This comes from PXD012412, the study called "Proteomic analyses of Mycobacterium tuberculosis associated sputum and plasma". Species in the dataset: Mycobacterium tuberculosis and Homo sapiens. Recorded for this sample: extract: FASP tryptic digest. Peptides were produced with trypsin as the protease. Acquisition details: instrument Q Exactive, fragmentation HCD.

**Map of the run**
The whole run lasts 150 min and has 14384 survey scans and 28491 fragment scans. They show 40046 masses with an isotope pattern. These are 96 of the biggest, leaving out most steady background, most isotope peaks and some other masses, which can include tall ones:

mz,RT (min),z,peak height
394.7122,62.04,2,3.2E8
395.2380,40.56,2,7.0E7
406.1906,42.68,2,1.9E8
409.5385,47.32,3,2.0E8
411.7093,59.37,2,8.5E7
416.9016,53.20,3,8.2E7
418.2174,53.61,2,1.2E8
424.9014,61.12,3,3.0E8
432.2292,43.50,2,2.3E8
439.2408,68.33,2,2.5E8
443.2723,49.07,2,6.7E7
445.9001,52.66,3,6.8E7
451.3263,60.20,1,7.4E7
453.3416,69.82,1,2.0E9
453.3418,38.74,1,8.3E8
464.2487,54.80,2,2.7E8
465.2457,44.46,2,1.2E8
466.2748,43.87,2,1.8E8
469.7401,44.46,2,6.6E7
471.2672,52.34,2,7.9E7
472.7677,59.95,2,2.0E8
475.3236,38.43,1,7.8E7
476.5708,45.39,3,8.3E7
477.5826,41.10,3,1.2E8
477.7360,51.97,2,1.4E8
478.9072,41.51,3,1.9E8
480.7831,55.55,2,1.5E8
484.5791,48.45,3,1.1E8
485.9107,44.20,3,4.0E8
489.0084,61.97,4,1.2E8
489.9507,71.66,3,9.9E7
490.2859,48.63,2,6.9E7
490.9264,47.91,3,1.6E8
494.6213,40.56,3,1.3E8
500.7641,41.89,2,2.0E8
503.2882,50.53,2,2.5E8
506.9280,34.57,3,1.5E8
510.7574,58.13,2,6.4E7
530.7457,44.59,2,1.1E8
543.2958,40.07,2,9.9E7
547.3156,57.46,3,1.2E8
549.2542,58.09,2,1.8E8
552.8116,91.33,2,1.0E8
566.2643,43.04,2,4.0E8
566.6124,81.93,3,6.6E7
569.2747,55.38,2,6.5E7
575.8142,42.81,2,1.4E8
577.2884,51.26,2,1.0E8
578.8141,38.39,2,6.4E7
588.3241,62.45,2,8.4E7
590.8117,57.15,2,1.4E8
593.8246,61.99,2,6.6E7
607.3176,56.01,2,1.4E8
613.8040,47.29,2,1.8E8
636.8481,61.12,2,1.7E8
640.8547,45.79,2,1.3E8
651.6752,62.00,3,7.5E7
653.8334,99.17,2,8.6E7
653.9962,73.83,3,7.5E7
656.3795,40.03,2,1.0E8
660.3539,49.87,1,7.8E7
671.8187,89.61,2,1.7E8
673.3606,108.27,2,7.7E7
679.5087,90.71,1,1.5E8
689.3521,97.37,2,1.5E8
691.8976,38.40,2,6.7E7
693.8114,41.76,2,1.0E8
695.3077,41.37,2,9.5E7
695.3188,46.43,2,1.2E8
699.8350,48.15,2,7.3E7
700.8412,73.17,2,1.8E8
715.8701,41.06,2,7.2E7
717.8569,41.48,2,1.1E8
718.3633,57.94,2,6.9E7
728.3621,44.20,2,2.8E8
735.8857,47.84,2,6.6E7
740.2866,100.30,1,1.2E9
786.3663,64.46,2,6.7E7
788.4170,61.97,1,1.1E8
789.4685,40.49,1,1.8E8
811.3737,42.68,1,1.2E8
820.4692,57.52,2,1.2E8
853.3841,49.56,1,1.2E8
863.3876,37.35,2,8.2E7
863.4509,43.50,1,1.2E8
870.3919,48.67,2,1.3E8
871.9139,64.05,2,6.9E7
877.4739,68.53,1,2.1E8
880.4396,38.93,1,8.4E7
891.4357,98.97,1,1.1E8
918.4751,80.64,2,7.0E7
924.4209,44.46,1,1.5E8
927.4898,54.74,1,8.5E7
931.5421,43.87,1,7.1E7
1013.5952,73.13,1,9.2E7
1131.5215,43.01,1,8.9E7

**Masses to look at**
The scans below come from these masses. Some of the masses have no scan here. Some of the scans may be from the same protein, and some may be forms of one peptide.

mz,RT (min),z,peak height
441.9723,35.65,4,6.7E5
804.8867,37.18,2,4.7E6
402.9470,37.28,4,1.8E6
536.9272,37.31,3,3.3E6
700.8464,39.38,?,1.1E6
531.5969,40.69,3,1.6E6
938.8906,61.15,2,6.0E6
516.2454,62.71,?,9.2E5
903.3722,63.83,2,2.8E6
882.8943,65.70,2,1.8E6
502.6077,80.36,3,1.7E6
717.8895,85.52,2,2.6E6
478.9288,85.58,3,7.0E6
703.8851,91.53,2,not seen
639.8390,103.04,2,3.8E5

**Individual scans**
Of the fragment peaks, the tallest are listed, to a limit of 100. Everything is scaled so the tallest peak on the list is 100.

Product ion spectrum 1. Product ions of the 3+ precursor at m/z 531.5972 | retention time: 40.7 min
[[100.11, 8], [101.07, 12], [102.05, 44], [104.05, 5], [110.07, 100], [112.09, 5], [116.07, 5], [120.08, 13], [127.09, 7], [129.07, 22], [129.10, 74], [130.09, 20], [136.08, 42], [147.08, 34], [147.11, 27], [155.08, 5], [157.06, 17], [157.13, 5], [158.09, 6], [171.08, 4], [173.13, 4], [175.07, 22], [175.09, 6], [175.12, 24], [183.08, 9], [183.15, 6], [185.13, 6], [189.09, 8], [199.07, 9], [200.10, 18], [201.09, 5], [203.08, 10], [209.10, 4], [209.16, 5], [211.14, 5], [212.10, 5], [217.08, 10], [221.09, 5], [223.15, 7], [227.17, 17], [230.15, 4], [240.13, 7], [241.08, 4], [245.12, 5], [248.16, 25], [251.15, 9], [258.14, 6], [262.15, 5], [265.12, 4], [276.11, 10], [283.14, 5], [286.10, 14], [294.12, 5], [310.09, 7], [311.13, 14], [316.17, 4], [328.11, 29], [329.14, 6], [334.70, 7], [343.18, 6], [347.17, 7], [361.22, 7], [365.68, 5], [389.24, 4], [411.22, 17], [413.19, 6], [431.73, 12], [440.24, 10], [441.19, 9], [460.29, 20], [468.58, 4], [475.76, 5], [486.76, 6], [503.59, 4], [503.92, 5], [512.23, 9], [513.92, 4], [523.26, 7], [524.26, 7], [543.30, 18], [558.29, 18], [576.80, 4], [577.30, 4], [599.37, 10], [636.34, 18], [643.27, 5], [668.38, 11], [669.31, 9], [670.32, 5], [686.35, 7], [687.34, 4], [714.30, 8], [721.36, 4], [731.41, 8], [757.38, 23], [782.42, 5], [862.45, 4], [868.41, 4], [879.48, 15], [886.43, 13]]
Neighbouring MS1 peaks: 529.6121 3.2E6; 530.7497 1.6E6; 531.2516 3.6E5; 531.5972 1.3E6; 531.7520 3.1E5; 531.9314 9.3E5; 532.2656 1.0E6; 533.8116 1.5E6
Identified fragments: immonium H = 110.07, b3 = 328.11, y1 = 175.12, y4 = 460.29, y8 = 879.48, y8-NH3++ = 431.73, y6 = 668.38, y8++ = 440.24, b5 = 512.23, b4 = 441.19, b7 = 714.30, b3-H2O = 310.09, y3 = 361.22, y6++ = 334.70, y1-NH3 = 158.09, immonium M = 104.05, b6 = 643.27, y7 = 782.42, y9++ = 475.76, internal APN = 283.14, immonium R-NH3 = 112.09, y2 = 262.15, y2-NH3 = 245.12, y11++ isotope = 577.30, y8-NH3 = 862.45, y11++ = 576.80, internal LAM = 316.17
Putative peptide: SCHLAMAPNHAVVSR - confident, 99%
Source protein: Lactotransferrin (LTF, P02788)

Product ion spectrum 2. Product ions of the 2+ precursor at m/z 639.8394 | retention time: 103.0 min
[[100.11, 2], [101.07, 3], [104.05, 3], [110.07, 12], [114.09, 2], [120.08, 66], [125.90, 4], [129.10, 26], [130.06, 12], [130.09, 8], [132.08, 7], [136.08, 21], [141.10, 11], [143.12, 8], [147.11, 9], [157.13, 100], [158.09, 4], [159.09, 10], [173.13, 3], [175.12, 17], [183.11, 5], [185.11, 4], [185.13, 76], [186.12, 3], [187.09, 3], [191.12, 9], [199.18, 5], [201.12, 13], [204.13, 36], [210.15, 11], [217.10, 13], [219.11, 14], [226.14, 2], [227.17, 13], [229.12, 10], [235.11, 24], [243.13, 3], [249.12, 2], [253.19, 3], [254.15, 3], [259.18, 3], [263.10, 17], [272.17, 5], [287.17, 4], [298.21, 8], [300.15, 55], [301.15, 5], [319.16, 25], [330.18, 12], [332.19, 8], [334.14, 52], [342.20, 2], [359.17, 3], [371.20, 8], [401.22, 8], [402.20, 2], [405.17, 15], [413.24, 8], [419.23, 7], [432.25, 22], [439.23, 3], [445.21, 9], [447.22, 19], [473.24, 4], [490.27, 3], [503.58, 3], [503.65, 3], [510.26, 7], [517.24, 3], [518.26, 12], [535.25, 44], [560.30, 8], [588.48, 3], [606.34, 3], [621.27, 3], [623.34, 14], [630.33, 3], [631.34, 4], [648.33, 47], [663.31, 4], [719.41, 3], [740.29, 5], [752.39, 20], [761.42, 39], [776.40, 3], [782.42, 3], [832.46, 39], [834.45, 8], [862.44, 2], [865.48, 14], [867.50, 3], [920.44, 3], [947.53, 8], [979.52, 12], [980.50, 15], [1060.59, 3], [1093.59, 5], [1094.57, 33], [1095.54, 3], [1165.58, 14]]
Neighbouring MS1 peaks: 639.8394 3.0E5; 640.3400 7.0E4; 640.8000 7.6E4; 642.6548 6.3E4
Identified fragments: a2 = 157.13, b2 = 185.13, immonium F = 120.08, b3 = 300.15, internal ADF = 334.14, y6 = 648.33, y5 = 535.25, y7 = 761.42, y8 = 832.46, y2 = 204.13, y1-H2O = 129.10, y3 = 319.16, internal DF-CO = 235.11, y4 = 432.25, b4 = 447.22, internal DF = 263.10, internal ADFA = 405.17, y11 = 1165.58, internal FA = 219.11, internal LD-CO = 201.12, internal LC = 217.10, internal LL = 227.17, b5 = 518.26, internal LLC = 330.18, y9 = 979.52, internal LD = 229.12, internal FA-CO = 191.12, y1 = 147.11, internal LCLD = 445.21, internal ALLC = 401.22, internal FAL = 332.19, y1-NH3 = 130.09, internal ALL = 298.21, a4 = 419.23, internal LL-CO = 199.18, y3-H2O = 301.15, b6 = 631.34, y5-H2O = 517.24, y6-H2O = 630.33, y9++ = 490.27, y2-H2O = 186.12
Putative peptide: LADFALLCLDGK - confident, 99%
Source protein: Lactotransferrin (LTF, P02788)

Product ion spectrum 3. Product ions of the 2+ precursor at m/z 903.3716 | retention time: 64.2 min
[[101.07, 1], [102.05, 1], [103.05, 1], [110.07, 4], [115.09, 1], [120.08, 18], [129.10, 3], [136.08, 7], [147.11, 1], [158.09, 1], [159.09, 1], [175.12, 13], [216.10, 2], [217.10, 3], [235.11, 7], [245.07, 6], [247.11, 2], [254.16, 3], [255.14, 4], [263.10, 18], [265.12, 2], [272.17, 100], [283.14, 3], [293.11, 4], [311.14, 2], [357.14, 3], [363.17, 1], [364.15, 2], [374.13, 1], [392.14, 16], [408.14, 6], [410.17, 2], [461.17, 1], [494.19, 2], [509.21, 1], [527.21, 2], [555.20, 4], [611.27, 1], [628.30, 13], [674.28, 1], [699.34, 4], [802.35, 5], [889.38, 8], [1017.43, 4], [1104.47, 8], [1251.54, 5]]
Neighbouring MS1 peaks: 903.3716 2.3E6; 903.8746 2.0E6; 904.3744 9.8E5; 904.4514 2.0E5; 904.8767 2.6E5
Identified fragments: y2 = 272.17, b2 = 263.10, immonium F = 120.08, b3 = 392.14, y6 = 628.30, y1 = 175.12, y11 = 1104.47, y9 = 889.38, immonium Y = 136.08, a2 = 235.11, internal DE = 245.07, internal DEY = 408.14, y12 = 1251.54, y8 = 802.35, internal EY = 293.11, y2-NH3 = 255.14, y10 = 1017.43, y7 = 699.34, b4 = 555.20, internal PGSD = 357.14, internal YF-CO = 283.14, y2-H2O = 254.16, internal EY-CO = 265.12, a4 = 527.21, a3 = 364.15, internal YF = 311.14, internal SQ = 216.10, immonium E = 102.05, y1-NH3 = 158.09, immonium Q = 101.07, y6-NH3 = 611.27, internal FSQ = 363.17, b3-H2O = 374.13
Putative peptide: FDEYFSQSCAPGSDPR - confident, 99%
Source protein: Lactotransferrin (LTF, P02788)

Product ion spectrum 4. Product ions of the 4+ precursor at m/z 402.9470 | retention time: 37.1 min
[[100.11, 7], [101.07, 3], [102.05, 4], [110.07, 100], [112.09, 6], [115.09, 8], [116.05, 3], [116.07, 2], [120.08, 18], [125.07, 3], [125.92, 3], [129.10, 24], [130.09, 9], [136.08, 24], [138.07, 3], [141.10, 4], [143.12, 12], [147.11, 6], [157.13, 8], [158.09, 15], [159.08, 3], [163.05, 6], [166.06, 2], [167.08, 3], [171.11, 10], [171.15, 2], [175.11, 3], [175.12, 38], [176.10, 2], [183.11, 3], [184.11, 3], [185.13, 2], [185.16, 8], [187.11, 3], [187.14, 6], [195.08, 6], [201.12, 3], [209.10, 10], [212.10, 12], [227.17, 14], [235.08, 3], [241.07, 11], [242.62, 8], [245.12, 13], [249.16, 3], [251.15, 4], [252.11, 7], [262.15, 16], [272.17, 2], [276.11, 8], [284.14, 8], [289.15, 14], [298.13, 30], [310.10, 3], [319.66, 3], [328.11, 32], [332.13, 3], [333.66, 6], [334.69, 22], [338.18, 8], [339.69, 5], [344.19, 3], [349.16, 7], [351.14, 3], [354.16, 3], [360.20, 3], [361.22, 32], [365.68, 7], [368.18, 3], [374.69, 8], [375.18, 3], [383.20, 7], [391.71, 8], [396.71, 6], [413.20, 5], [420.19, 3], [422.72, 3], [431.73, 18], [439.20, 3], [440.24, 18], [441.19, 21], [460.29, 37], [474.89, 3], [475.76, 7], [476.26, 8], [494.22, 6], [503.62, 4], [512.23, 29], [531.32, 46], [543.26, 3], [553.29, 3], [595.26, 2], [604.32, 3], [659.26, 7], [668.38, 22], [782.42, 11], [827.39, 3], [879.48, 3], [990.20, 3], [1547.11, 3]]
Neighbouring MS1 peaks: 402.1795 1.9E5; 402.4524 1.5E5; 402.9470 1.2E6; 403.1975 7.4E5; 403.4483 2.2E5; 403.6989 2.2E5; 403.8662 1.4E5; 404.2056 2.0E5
Compared with scan 1, this peptide measures about 15.99 Da heavier. Shared peaks include scan 1's y3, y4, y6, y6++, y7, y8, y8++ and y9++. Shifted by that mass: that scan's b6 to 659.26.
Identified fragments: immonium H = 110.07, y5 = 531.32, y1 = 175.12, y4 = 460.29, b3 = 328.11, y3 = 361.22, b5 = 512.23, y6 = 668.38, y6++ = 334.69, b4 = 441.19, y8-NH3++ = 431.73, y8++ = 440.24, y2 = 262.15, y1-NH3 = 158.09, y2-NH3 = 245.12, internal AV-CO = 143.12, internal PN = 212.10, internal CH = 241.07, y7 = 782.42, internal AV = 171.11, internal HA = 209.10, y9++ isotope = 476.26, internal LA-CO = 157.13, y7++ = 391.71, y9++ = 475.76, internal PNH = 349.16, b6 = 659.26, internal NH = 252.11, y7-NH3++ = 383.20, b5-H2O = 494.22, a2 = 163.05, immonium R-NH3 = 112.09, a4 = 413.20, internal HL = 251.15, b3-H2O = 310.10, internal PN-CO = 184.11, internal CHL = 354.16, internal APNH = 420.19, internal VS = 187.11, y3-NH3 = 344.19, y8 = 879.48, internal LA = 185.13, b6-CH4SO = 595.26
Putative peptide: SCHLAM[Oxidation]APNHAVVSR - confident, 99%
Source protein: Lactotransferrin (LTF, P02788)

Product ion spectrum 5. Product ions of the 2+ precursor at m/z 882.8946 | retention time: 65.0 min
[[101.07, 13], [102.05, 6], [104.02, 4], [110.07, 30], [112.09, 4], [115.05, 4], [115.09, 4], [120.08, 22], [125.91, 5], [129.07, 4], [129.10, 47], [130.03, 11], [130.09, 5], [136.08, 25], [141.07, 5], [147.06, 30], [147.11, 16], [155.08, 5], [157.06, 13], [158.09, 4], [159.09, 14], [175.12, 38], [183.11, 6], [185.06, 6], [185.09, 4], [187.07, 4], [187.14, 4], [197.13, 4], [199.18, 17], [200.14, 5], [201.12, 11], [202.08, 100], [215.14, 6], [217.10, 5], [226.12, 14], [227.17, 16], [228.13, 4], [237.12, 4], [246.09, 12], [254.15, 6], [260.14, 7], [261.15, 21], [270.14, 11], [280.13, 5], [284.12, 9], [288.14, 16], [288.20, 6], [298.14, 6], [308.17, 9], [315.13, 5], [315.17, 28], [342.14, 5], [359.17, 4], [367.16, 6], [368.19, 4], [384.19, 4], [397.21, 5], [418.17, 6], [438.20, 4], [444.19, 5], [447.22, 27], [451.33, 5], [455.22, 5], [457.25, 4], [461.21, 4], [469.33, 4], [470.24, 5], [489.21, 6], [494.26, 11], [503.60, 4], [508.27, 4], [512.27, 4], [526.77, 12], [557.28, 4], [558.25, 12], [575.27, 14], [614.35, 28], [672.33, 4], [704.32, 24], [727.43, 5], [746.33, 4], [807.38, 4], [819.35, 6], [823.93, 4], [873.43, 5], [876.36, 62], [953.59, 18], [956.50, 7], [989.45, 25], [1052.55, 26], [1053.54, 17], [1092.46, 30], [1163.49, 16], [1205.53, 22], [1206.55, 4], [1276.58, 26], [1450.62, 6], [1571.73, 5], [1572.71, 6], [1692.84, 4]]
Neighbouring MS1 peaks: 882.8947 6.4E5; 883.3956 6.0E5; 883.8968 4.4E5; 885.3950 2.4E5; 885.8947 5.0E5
Identified fragments: b2 = 202.08, y8 = 876.36, y1-H2O = 129.10, y10 = 1092.46, b3 = 315.17, y4 = 447.22, y12 = 1276.58, y9 = 989.45, y6 = 704.32, y11 = 1205.53, y2 = 261.15, y1 = 147.11, internal ALC = 288.14, y5 = 575.27, immonium Q = 101.07, y5-NH3 = 558.25, y7 = 819.35, y13 = 1450.62, immonium E = 102.05, b4 = 489.21, b2-NH3 = 185.06, b3-NH3 = 298.14, y1-NH3 = 130.09, internal EQG = 315.13, internal LC[Propionamide]A = 359.17, a4 = 461.21
Putative peptide: SNLC[Propionamide]ALCIGDEQGENK - likely, 75%
Source protein: Lactotransferrin (LTF, P02788), if the peptide is right

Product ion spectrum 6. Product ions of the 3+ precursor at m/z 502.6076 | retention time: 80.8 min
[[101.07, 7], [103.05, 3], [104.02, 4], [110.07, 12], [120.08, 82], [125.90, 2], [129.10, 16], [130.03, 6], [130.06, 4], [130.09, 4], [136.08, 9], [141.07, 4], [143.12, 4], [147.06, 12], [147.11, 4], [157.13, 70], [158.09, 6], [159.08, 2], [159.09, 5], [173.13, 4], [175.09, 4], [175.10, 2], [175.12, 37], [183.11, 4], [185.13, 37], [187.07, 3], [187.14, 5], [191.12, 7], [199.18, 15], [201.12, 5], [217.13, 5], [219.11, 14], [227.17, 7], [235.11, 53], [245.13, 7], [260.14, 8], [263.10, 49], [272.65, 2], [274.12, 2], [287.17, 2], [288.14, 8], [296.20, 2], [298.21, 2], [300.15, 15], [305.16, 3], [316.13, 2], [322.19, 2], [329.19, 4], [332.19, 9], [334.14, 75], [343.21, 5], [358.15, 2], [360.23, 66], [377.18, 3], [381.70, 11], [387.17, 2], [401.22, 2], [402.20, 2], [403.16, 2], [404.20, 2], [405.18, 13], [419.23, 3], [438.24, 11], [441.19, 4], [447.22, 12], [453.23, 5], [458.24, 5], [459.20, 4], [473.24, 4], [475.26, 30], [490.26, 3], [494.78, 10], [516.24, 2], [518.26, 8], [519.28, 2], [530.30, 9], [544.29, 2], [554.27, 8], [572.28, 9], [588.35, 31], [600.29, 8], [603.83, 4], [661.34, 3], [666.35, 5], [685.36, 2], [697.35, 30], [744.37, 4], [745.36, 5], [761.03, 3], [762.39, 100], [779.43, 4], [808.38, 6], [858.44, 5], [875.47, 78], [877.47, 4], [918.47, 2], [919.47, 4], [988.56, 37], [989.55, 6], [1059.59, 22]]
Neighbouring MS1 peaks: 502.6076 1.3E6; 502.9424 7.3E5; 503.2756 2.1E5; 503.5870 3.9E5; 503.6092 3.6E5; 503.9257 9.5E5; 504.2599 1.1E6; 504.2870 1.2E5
Against scan 2, this peptide measures about 227.14 Da heavier. Shared peaks include scan 2's b2, b3, b4 and b5. Moved by the same mass, divided by the ion's charge: scan 2's y5 to 762.39 (y6 here), y6 to 875.47 (y7 here), y7 to 988.56 (y8 here), y8 to 1059.59 (y9 here), y9++ to 603.83 (y10++ here).
Identified fragments: y6 = 762.39, immonium F = 120.08, y7 = 875.47, internal ADF = 334.14, a2 = 157.13, y3 = 360.23, internal DF-CO = 235.11, internal DF = 263.10, y8 = 988.56, y1 = 175.12, b2 = 185.13, y5 = 588.35, y4 = 475.26, y9 = 1059.59, b3 = 300.15, internal LL-CO = 199.18, internal FA = 219.11, internal ADFA = 405.18, b4 = 447.22, y6++ = 381.70, y7++ = 438.24, y8++ = 494.78, y9++ = 530.30, internal FAL = 332.19, internal LC[Propionamide] = 288.14, b5 = 518.26, internal LC[Propionamide]-CO = 260.14, internal FA-CO = 191.12, internal LL = 227.17, y1-NH3 = 158.09, y6-NH3 = 745.36, y3-NH3 = 343.21, b12++ = 666.35, y7-NH3 = 858.44, y4-NH3 = 458.24, y10++ = 603.83, y6-H2O = 744.37, internal AD = 187.07, a5 = 490.26, y11++ = 661.34, a4 = 419.23, internal LLC[Propionamide] = 401.22, internal C[Propionamide]LD = 403.16, internal ALL = 298.21, b8 = 918.47, internal AD-CO = 159.08, internal LC[Propionamide]LD = 516.24
Putative peptide: LADFALLC[Propionamide]LDGKR - probable, 90%
Source protein: Lactotransferrin (LTF, P02788)

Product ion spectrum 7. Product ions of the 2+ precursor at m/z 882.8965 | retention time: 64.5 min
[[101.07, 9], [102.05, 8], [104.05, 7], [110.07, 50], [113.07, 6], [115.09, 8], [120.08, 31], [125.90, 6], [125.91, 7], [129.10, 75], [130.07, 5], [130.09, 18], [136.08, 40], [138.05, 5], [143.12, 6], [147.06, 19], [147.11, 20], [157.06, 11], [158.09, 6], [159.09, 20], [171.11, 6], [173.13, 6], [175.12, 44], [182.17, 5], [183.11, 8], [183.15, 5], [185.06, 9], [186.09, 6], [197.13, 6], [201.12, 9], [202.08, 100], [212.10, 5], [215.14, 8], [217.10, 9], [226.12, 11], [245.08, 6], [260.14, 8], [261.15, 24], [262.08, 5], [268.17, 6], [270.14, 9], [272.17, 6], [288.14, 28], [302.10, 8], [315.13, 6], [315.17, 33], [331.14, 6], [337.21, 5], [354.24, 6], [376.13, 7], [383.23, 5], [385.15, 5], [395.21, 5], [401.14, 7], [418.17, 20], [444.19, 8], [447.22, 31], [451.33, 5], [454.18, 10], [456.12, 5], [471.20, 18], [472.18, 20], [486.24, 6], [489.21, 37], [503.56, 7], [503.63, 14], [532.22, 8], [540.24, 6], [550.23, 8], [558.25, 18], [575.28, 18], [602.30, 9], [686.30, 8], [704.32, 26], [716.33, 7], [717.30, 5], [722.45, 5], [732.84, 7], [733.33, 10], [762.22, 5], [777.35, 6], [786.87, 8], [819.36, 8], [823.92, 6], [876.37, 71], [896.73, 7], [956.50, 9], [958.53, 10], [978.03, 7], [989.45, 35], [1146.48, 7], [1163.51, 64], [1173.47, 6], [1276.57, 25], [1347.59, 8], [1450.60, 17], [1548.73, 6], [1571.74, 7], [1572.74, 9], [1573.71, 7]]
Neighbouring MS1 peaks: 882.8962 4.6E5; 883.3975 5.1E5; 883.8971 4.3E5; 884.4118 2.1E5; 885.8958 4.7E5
Identified fragments: b2 = 202.08, y1-H2O = 129.10, y8 = 876.37, y10 = 1163.51, b5 = 489.21, y9 = 989.45, b3 = 315.17, y4 = 447.22, internal LC[Propionamide] = 288.14, y6 = 704.32, y11 = 1276.57, y2 = 261.15, b5-NH3 = 472.18, b4 = 418.17, y1 = 147.11, y5-NH3 = 558.25, b5-H2O = 471.20, y5 = 575.28, y1-NH3 = 130.09, immonium Q = 101.07, b2-NH3 = 185.06, internal LC = 217.10, b6 = 602.30, immonium E = 102.05, internal LC[Propionamide]-CO = 260.14, y6-H2O = 686.30, internal GDE = 302.10, b4-NH3 = 401.14, internal QG = 186.09, internal QG-CO = 158.09, internal IG = 171.11, internal IG-CO = 143.12, internal NLC = 331.14, internal DE = 245.08, y13-NH3++ = 717.30
Putative peptide: SNLCALC[Propionamide]IGDEQGENK - probable, 90%
Source protein: Lactotransferrin (LTF, P02788)

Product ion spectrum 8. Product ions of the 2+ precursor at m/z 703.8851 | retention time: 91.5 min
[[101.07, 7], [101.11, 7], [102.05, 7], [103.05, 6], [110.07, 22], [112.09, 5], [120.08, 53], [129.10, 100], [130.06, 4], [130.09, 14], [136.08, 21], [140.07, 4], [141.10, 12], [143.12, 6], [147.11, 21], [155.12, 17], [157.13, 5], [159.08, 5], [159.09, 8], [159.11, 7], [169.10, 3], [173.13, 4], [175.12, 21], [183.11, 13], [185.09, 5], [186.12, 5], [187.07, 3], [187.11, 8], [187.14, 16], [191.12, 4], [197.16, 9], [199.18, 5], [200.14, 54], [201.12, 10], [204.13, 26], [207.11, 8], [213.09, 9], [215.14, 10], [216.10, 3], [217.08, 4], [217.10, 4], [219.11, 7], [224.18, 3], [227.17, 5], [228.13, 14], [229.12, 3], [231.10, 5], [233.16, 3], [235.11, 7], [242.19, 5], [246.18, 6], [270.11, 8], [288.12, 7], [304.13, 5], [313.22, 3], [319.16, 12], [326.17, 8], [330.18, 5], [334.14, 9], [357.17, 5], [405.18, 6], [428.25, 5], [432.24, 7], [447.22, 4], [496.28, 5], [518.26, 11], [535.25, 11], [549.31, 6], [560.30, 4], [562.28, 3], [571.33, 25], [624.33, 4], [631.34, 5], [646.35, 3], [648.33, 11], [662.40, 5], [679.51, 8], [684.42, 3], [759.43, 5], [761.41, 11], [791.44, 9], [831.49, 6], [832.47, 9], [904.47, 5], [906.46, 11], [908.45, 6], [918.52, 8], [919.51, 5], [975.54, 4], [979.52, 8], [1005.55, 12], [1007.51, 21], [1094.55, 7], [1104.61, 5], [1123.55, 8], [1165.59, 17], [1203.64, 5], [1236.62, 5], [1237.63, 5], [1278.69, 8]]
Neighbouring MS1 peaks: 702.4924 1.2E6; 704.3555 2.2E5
Relative to scan 2, this peptide measures about 128.09 Da heavier. Recurring here: scan 2's y2, y3, y4, y5, y6, y8, y9 and y11. Shifted by that mass: that scan's b2 to 313.22 (b3 here), b3 to 428.25 (b4 here), b5 to 646.35 (b6 here), b6 to 759.43 (b7 here).
Identified fragments: y1-H2O = 129.10, immonium F = 120.08, y2 = 204.13, y1 = 147.11, y11 = 1165.59, y1-NH3 = 130.09, y3 = 319.16, y6 = 648.33, y5 = 535.25, y8 = 832.47, internal ADF = 334.14, y12 = 1278.69, y2-NH3 = 187.11, y9 = 979.52, y4 = 432.24, a1 = 101.11, y10 = 1094.55, internal ADFA = 405.18, internal LLC = 330.18, b4 = 428.25, b2 = 242.19, y2-H2O = 186.12, b7 = 759.43, b11 = 1203.64, internal LADF = 447.22, b9 = 975.54, b2-H2O = 224.18, b3 = 313.22, b6 = 646.35
Putative peptide: KLADFALLCLDGK - confident, 99%
Source protein: Lactotransferrin (LTF, P02788)

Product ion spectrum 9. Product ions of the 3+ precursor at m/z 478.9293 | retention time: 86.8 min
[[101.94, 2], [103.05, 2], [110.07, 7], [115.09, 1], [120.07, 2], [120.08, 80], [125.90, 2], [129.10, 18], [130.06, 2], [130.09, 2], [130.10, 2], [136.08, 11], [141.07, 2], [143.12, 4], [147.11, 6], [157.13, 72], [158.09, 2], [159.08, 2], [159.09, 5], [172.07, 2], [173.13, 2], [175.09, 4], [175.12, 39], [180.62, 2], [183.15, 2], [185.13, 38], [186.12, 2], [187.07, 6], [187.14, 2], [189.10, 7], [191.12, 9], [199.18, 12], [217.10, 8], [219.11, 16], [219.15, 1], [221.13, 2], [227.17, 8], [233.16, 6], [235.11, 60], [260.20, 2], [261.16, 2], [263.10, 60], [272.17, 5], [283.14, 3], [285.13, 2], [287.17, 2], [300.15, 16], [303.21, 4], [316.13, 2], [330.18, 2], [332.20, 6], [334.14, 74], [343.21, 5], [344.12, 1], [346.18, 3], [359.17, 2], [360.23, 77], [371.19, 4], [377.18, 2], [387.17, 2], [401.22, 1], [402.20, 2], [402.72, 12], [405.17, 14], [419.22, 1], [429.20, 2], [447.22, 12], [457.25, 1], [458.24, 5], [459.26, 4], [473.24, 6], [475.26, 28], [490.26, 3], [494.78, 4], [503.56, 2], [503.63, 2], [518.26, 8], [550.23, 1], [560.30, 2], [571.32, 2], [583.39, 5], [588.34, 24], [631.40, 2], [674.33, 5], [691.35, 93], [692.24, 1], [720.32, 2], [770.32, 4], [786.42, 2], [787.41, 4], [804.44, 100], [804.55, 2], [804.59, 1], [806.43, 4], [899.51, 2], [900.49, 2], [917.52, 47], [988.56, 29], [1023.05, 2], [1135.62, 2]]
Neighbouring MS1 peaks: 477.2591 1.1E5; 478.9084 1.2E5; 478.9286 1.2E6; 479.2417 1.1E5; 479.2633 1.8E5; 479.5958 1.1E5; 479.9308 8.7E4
Compared with scan 6, this peptide measures about 71.03 Da lighter. The peaks in common include that scan's b2, b3, b4, b5, y1, y3, y4 and y5. Moved by the same mass, divided by the ion's charge: that scan's y6 to 691.35, y6++ to 346.18, y7 to 804.44, y7++ to 402.72, y8 to 917.52.
Identified fragments: y7 = 804.44, y6 = 691.35, immonium F = 120.08, y3 = 360.23, internal ADF = 334.14, a2 = 157.13, internal DF-CO = 235.11, internal DF = 263.10, y8 = 917.52, y1 = 175.12, b2 = 185.13, y9 = 988.56, y4 = 475.26, y5 = 588.34, internal FA = 219.11, b3 = 300.15, internal ADFA = 405.17, internal LL-CO = 199.18, b4 = 447.22, y7++ = 402.72, internal FA-CO = 191.12, b5 = 518.26, internal LL = 227.17, internal LC = 217.10, internal LC-CO = 189.10, internal FAL = 332.20, internal AD = 187.07, y3-NH3 = 343.21, y6-NH3 = 674.33, y4-NH3 = 458.24, y9++ = 494.78, y8++ = 459.26, y2 = 303.21, y7-NH3 = 787.41, y6++ = 346.18, a5 = 490.26, internal GK = 186.12, y8-NH3 = 900.49, internal LLC = 330.18, y5-NH3 = 571.32, y10 = 1135.62, y1-NH3 = 158.09, internal AD-CO = 159.08, y7-H2O = 786.42, y8-H2O = 899.51, y3++ = 180.62, y4-H2O = 457.25, a4 = 419.22
Putative peptide: LADFALLCLDGKR - confident, 99%
Source protein: Lactotransferrin (LTF, P02788)

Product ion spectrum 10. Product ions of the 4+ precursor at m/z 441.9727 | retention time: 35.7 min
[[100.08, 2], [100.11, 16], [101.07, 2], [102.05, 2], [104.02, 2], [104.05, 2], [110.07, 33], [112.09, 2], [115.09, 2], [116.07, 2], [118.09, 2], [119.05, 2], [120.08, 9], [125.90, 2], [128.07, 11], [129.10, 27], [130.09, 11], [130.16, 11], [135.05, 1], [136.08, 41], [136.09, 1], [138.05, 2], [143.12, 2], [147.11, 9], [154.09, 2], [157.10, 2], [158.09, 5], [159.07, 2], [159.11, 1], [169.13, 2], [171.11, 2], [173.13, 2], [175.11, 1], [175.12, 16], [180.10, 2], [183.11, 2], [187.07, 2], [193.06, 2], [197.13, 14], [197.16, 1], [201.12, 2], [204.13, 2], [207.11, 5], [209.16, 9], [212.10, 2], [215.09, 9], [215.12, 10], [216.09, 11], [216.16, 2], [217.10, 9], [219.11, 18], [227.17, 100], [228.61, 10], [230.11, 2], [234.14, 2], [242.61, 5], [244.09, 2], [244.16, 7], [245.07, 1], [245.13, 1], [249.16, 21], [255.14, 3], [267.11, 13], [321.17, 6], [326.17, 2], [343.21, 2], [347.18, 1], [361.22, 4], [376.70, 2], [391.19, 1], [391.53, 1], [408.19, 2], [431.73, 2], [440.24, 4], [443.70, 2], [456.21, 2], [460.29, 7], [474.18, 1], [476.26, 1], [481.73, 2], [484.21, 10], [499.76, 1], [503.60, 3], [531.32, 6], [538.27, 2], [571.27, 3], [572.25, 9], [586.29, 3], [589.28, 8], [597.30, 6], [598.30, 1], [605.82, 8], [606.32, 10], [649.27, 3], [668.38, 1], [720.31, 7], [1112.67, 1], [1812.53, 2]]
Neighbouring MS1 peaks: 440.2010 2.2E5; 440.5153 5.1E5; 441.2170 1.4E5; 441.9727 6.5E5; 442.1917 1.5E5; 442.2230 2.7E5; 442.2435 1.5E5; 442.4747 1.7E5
Compared with scan 4, this peptide measures about 156.10 Da heavier. Shared peaks include scan 4's y1, y3, y4, y5, y6 and y8++. Shifted by that mass: that scan's b3 to 484.21 (b4 here).
Identified fragments: immonium H = 110.07, y1 = 175.12, b4 = 484.21, y4 = 460.29, y5 = 531.32, y1-NH3 = 158.09, b4++ = 242.61, y3 = 361.22, y8++ = 440.24, y8-NH3++ = 431.73, immonium M = 104.05, immonium R-NH3 = 112.09, b8++ = 443.70, b7++ = 408.19, a4 = 456.21, y3-H2O = 343.21, y2-NH3 = 245.13, y6 = 668.38
Putative peptide: RSCHLAM[Oxidation]APNHAVVSR - probable, 95%
Source protein: Lactotransferrin (LTF, P02788)

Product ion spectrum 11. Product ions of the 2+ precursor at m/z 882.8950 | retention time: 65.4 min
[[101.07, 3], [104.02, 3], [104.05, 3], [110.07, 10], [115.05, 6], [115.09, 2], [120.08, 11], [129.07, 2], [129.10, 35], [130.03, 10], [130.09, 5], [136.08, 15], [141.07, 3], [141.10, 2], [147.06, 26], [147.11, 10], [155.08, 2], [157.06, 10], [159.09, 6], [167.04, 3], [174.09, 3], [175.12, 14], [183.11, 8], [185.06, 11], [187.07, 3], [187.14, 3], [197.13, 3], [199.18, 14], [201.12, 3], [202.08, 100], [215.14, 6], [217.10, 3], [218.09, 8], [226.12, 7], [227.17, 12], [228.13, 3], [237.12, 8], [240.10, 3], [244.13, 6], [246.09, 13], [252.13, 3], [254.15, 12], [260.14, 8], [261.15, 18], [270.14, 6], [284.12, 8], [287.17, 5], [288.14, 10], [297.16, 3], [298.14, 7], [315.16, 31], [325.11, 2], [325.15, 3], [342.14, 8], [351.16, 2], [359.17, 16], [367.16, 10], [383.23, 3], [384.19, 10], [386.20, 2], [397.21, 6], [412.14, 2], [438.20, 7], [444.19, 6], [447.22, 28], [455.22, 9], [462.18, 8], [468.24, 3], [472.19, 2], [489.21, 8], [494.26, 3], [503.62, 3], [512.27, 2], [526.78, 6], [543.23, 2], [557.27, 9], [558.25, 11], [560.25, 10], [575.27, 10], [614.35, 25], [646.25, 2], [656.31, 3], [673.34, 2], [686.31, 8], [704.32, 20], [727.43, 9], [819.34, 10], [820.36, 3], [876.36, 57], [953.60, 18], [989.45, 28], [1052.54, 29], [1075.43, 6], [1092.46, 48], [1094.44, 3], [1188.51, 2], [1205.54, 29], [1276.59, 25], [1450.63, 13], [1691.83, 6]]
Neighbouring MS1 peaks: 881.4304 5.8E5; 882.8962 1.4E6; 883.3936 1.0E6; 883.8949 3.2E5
Same precursor as scan 7. A modification may sit on another residue here, which would move the fragments between the two sites. The peaks in common include that scan's b3, y1, y2, y4, y5, y6, y8 and y9.
Identified fragments: b2 = 202.08, y8 = 876.36, y10 = 1092.46, y1-H2O = 129.10, b3 = 315.16, y11 = 1205.54, y4 = 447.22, y9 = 989.45, y12 = 1276.59, y6 = 704.32, y2 = 261.15, internal LC[Propionamide]A = 359.17, y13 = 1450.63, internal C[Propionamide]A = 246.09, b2-NH3 = 185.06, y5-NH3 = 558.25, y1 = 147.11, y5 = 575.27, y7 = 819.34, b5 = 560.25, internal LC[Propionamide] = 288.14, y5-H2O = 557.27, internal LC[Propionamide]-CO = 260.14, b4 = 489.21, internal C[Propionamide]A-CO = 218.09, internal C[Propionamide]ALC = 462.18, y6-H2O = 686.31, b3-NH3 = 298.14, y2-NH3 = 244.13, y10-NH3 = 1075.43, a3 = 287.17, y1-NH3 = 130.09, internal LC = 217.10, internal NL = 228.13, a2 = 174.09, immonium Q = 101.07, b3-H2O = 297.16, internal GE = 187.07, b6-NH3 = 656.31, b6 = 673.34, b4-NH3 = 472.19, y11-NH3 = 1188.51, b5-NH3 = 543.23
Putative peptide: SNLC[Propionamide]ALCIGDEQGENK - probable, 90%
Source protein: Lactotransferrin (LTF, P02788)

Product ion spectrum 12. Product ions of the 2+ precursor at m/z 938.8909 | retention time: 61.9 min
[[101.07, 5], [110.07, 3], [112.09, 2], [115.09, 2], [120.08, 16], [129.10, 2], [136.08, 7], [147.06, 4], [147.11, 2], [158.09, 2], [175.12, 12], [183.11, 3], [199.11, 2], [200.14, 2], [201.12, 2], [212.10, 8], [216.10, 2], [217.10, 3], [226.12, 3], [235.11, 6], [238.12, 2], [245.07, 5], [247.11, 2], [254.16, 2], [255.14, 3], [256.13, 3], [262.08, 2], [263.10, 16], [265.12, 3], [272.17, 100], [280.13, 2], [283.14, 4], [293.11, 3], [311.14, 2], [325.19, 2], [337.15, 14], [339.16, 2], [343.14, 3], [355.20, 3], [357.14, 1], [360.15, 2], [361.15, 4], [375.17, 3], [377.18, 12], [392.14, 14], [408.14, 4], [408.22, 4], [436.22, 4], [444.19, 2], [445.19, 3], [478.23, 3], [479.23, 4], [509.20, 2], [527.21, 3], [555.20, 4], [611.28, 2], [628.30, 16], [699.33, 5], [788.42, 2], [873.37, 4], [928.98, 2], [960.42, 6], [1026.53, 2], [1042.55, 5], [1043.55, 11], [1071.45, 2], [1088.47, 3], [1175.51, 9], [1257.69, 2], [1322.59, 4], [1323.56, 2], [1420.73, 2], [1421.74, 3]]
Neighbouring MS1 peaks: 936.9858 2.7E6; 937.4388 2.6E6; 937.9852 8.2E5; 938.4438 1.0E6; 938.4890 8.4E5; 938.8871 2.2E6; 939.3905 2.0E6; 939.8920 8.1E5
Against scan 3, this peptide measures about 71.04 Da heavier. The peaks in common include scan 3's b2, b3, b4, y1, y2 and y6. Shifted by that mass: scan 3's y9 to 960.42, y10 to 1088.47, y11 to 1175.51.
Identified fragments: y2 = 272.17, immonium F = 120.08, y6 = 628.30, b2 = 263.10, b3 = 392.14, y1 = 175.12, y11 = 1175.51, immonium Y = 136.08, y9 = 960.42, a2 = 235.11, internal DE = 245.07, immonium Q = 101.07, internal DEY = 408.14, b4 = 555.20, internal YF-CO = 283.14, internal EY-CO = 265.12, internal C[Propionamide]AP = 343.14, y2-NH3 = 255.14, internal APG = 226.12, internal EY = 293.11, a4 = 527.21, y10 = 1088.47, y1-NH3 = 158.09, internal SQ = 216.10, internal YF = 311.14, internal SC[Propionamide] = 262.08, y6-NH3 = 611.28, y2-H2O = 254.16, immonium R-NH3 = 112.09, y10-NH3 = 1071.45, internal PGSD = 357.14
Putative peptide: FDEYFSQSC[Propionamide]APGSDPR - likely, 75%
Source protein: Lactotransferrin (LTF, P02788), if the peptide is right

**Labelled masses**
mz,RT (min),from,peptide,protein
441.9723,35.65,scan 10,RSCHLAM[Oxidation]APNHAVVSR,LTF
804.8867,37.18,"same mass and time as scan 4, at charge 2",SCHLAM[Oxidation]APNHAVVSR,LTF
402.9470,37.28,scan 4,SCHLAM[Oxidation]APNHAVVSR,LTF
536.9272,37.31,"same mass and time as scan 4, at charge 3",SCHLAM[Oxidation]APNHAVVSR,LTF
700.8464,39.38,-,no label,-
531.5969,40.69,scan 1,SCHLAMAPNHAVVSR,LTF
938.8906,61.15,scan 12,FDEYFSQSC[Propionamide]APGSDPR (uncertain),"LTF, if the peptide is right"
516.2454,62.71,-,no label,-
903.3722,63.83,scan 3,FDEYFSQSCAPGSDPR,LTF
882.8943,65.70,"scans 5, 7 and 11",SNLCALC[Propionamide]IGDEQGENK,LTF
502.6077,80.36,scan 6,LADFALLC[Propionamide]LDGKR,LTF
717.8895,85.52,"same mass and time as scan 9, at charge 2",LADFALLCLDGKR,LTF
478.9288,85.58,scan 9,LADFALLCLDGKR,LTF
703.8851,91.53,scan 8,KLADFALLCLDGK,LTF
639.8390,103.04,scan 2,LADFALLCLDGK,LTF

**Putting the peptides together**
- Scans 1, 2, 3, 4, 6, 7, 8, 9, 10 and 11: 7 peptides of Lactotransferrin (LTF, P02788). These scans cover residues 504-535, 586-599 and 606-621 of its 710 residues. Scans 5 and 12 may belong here too.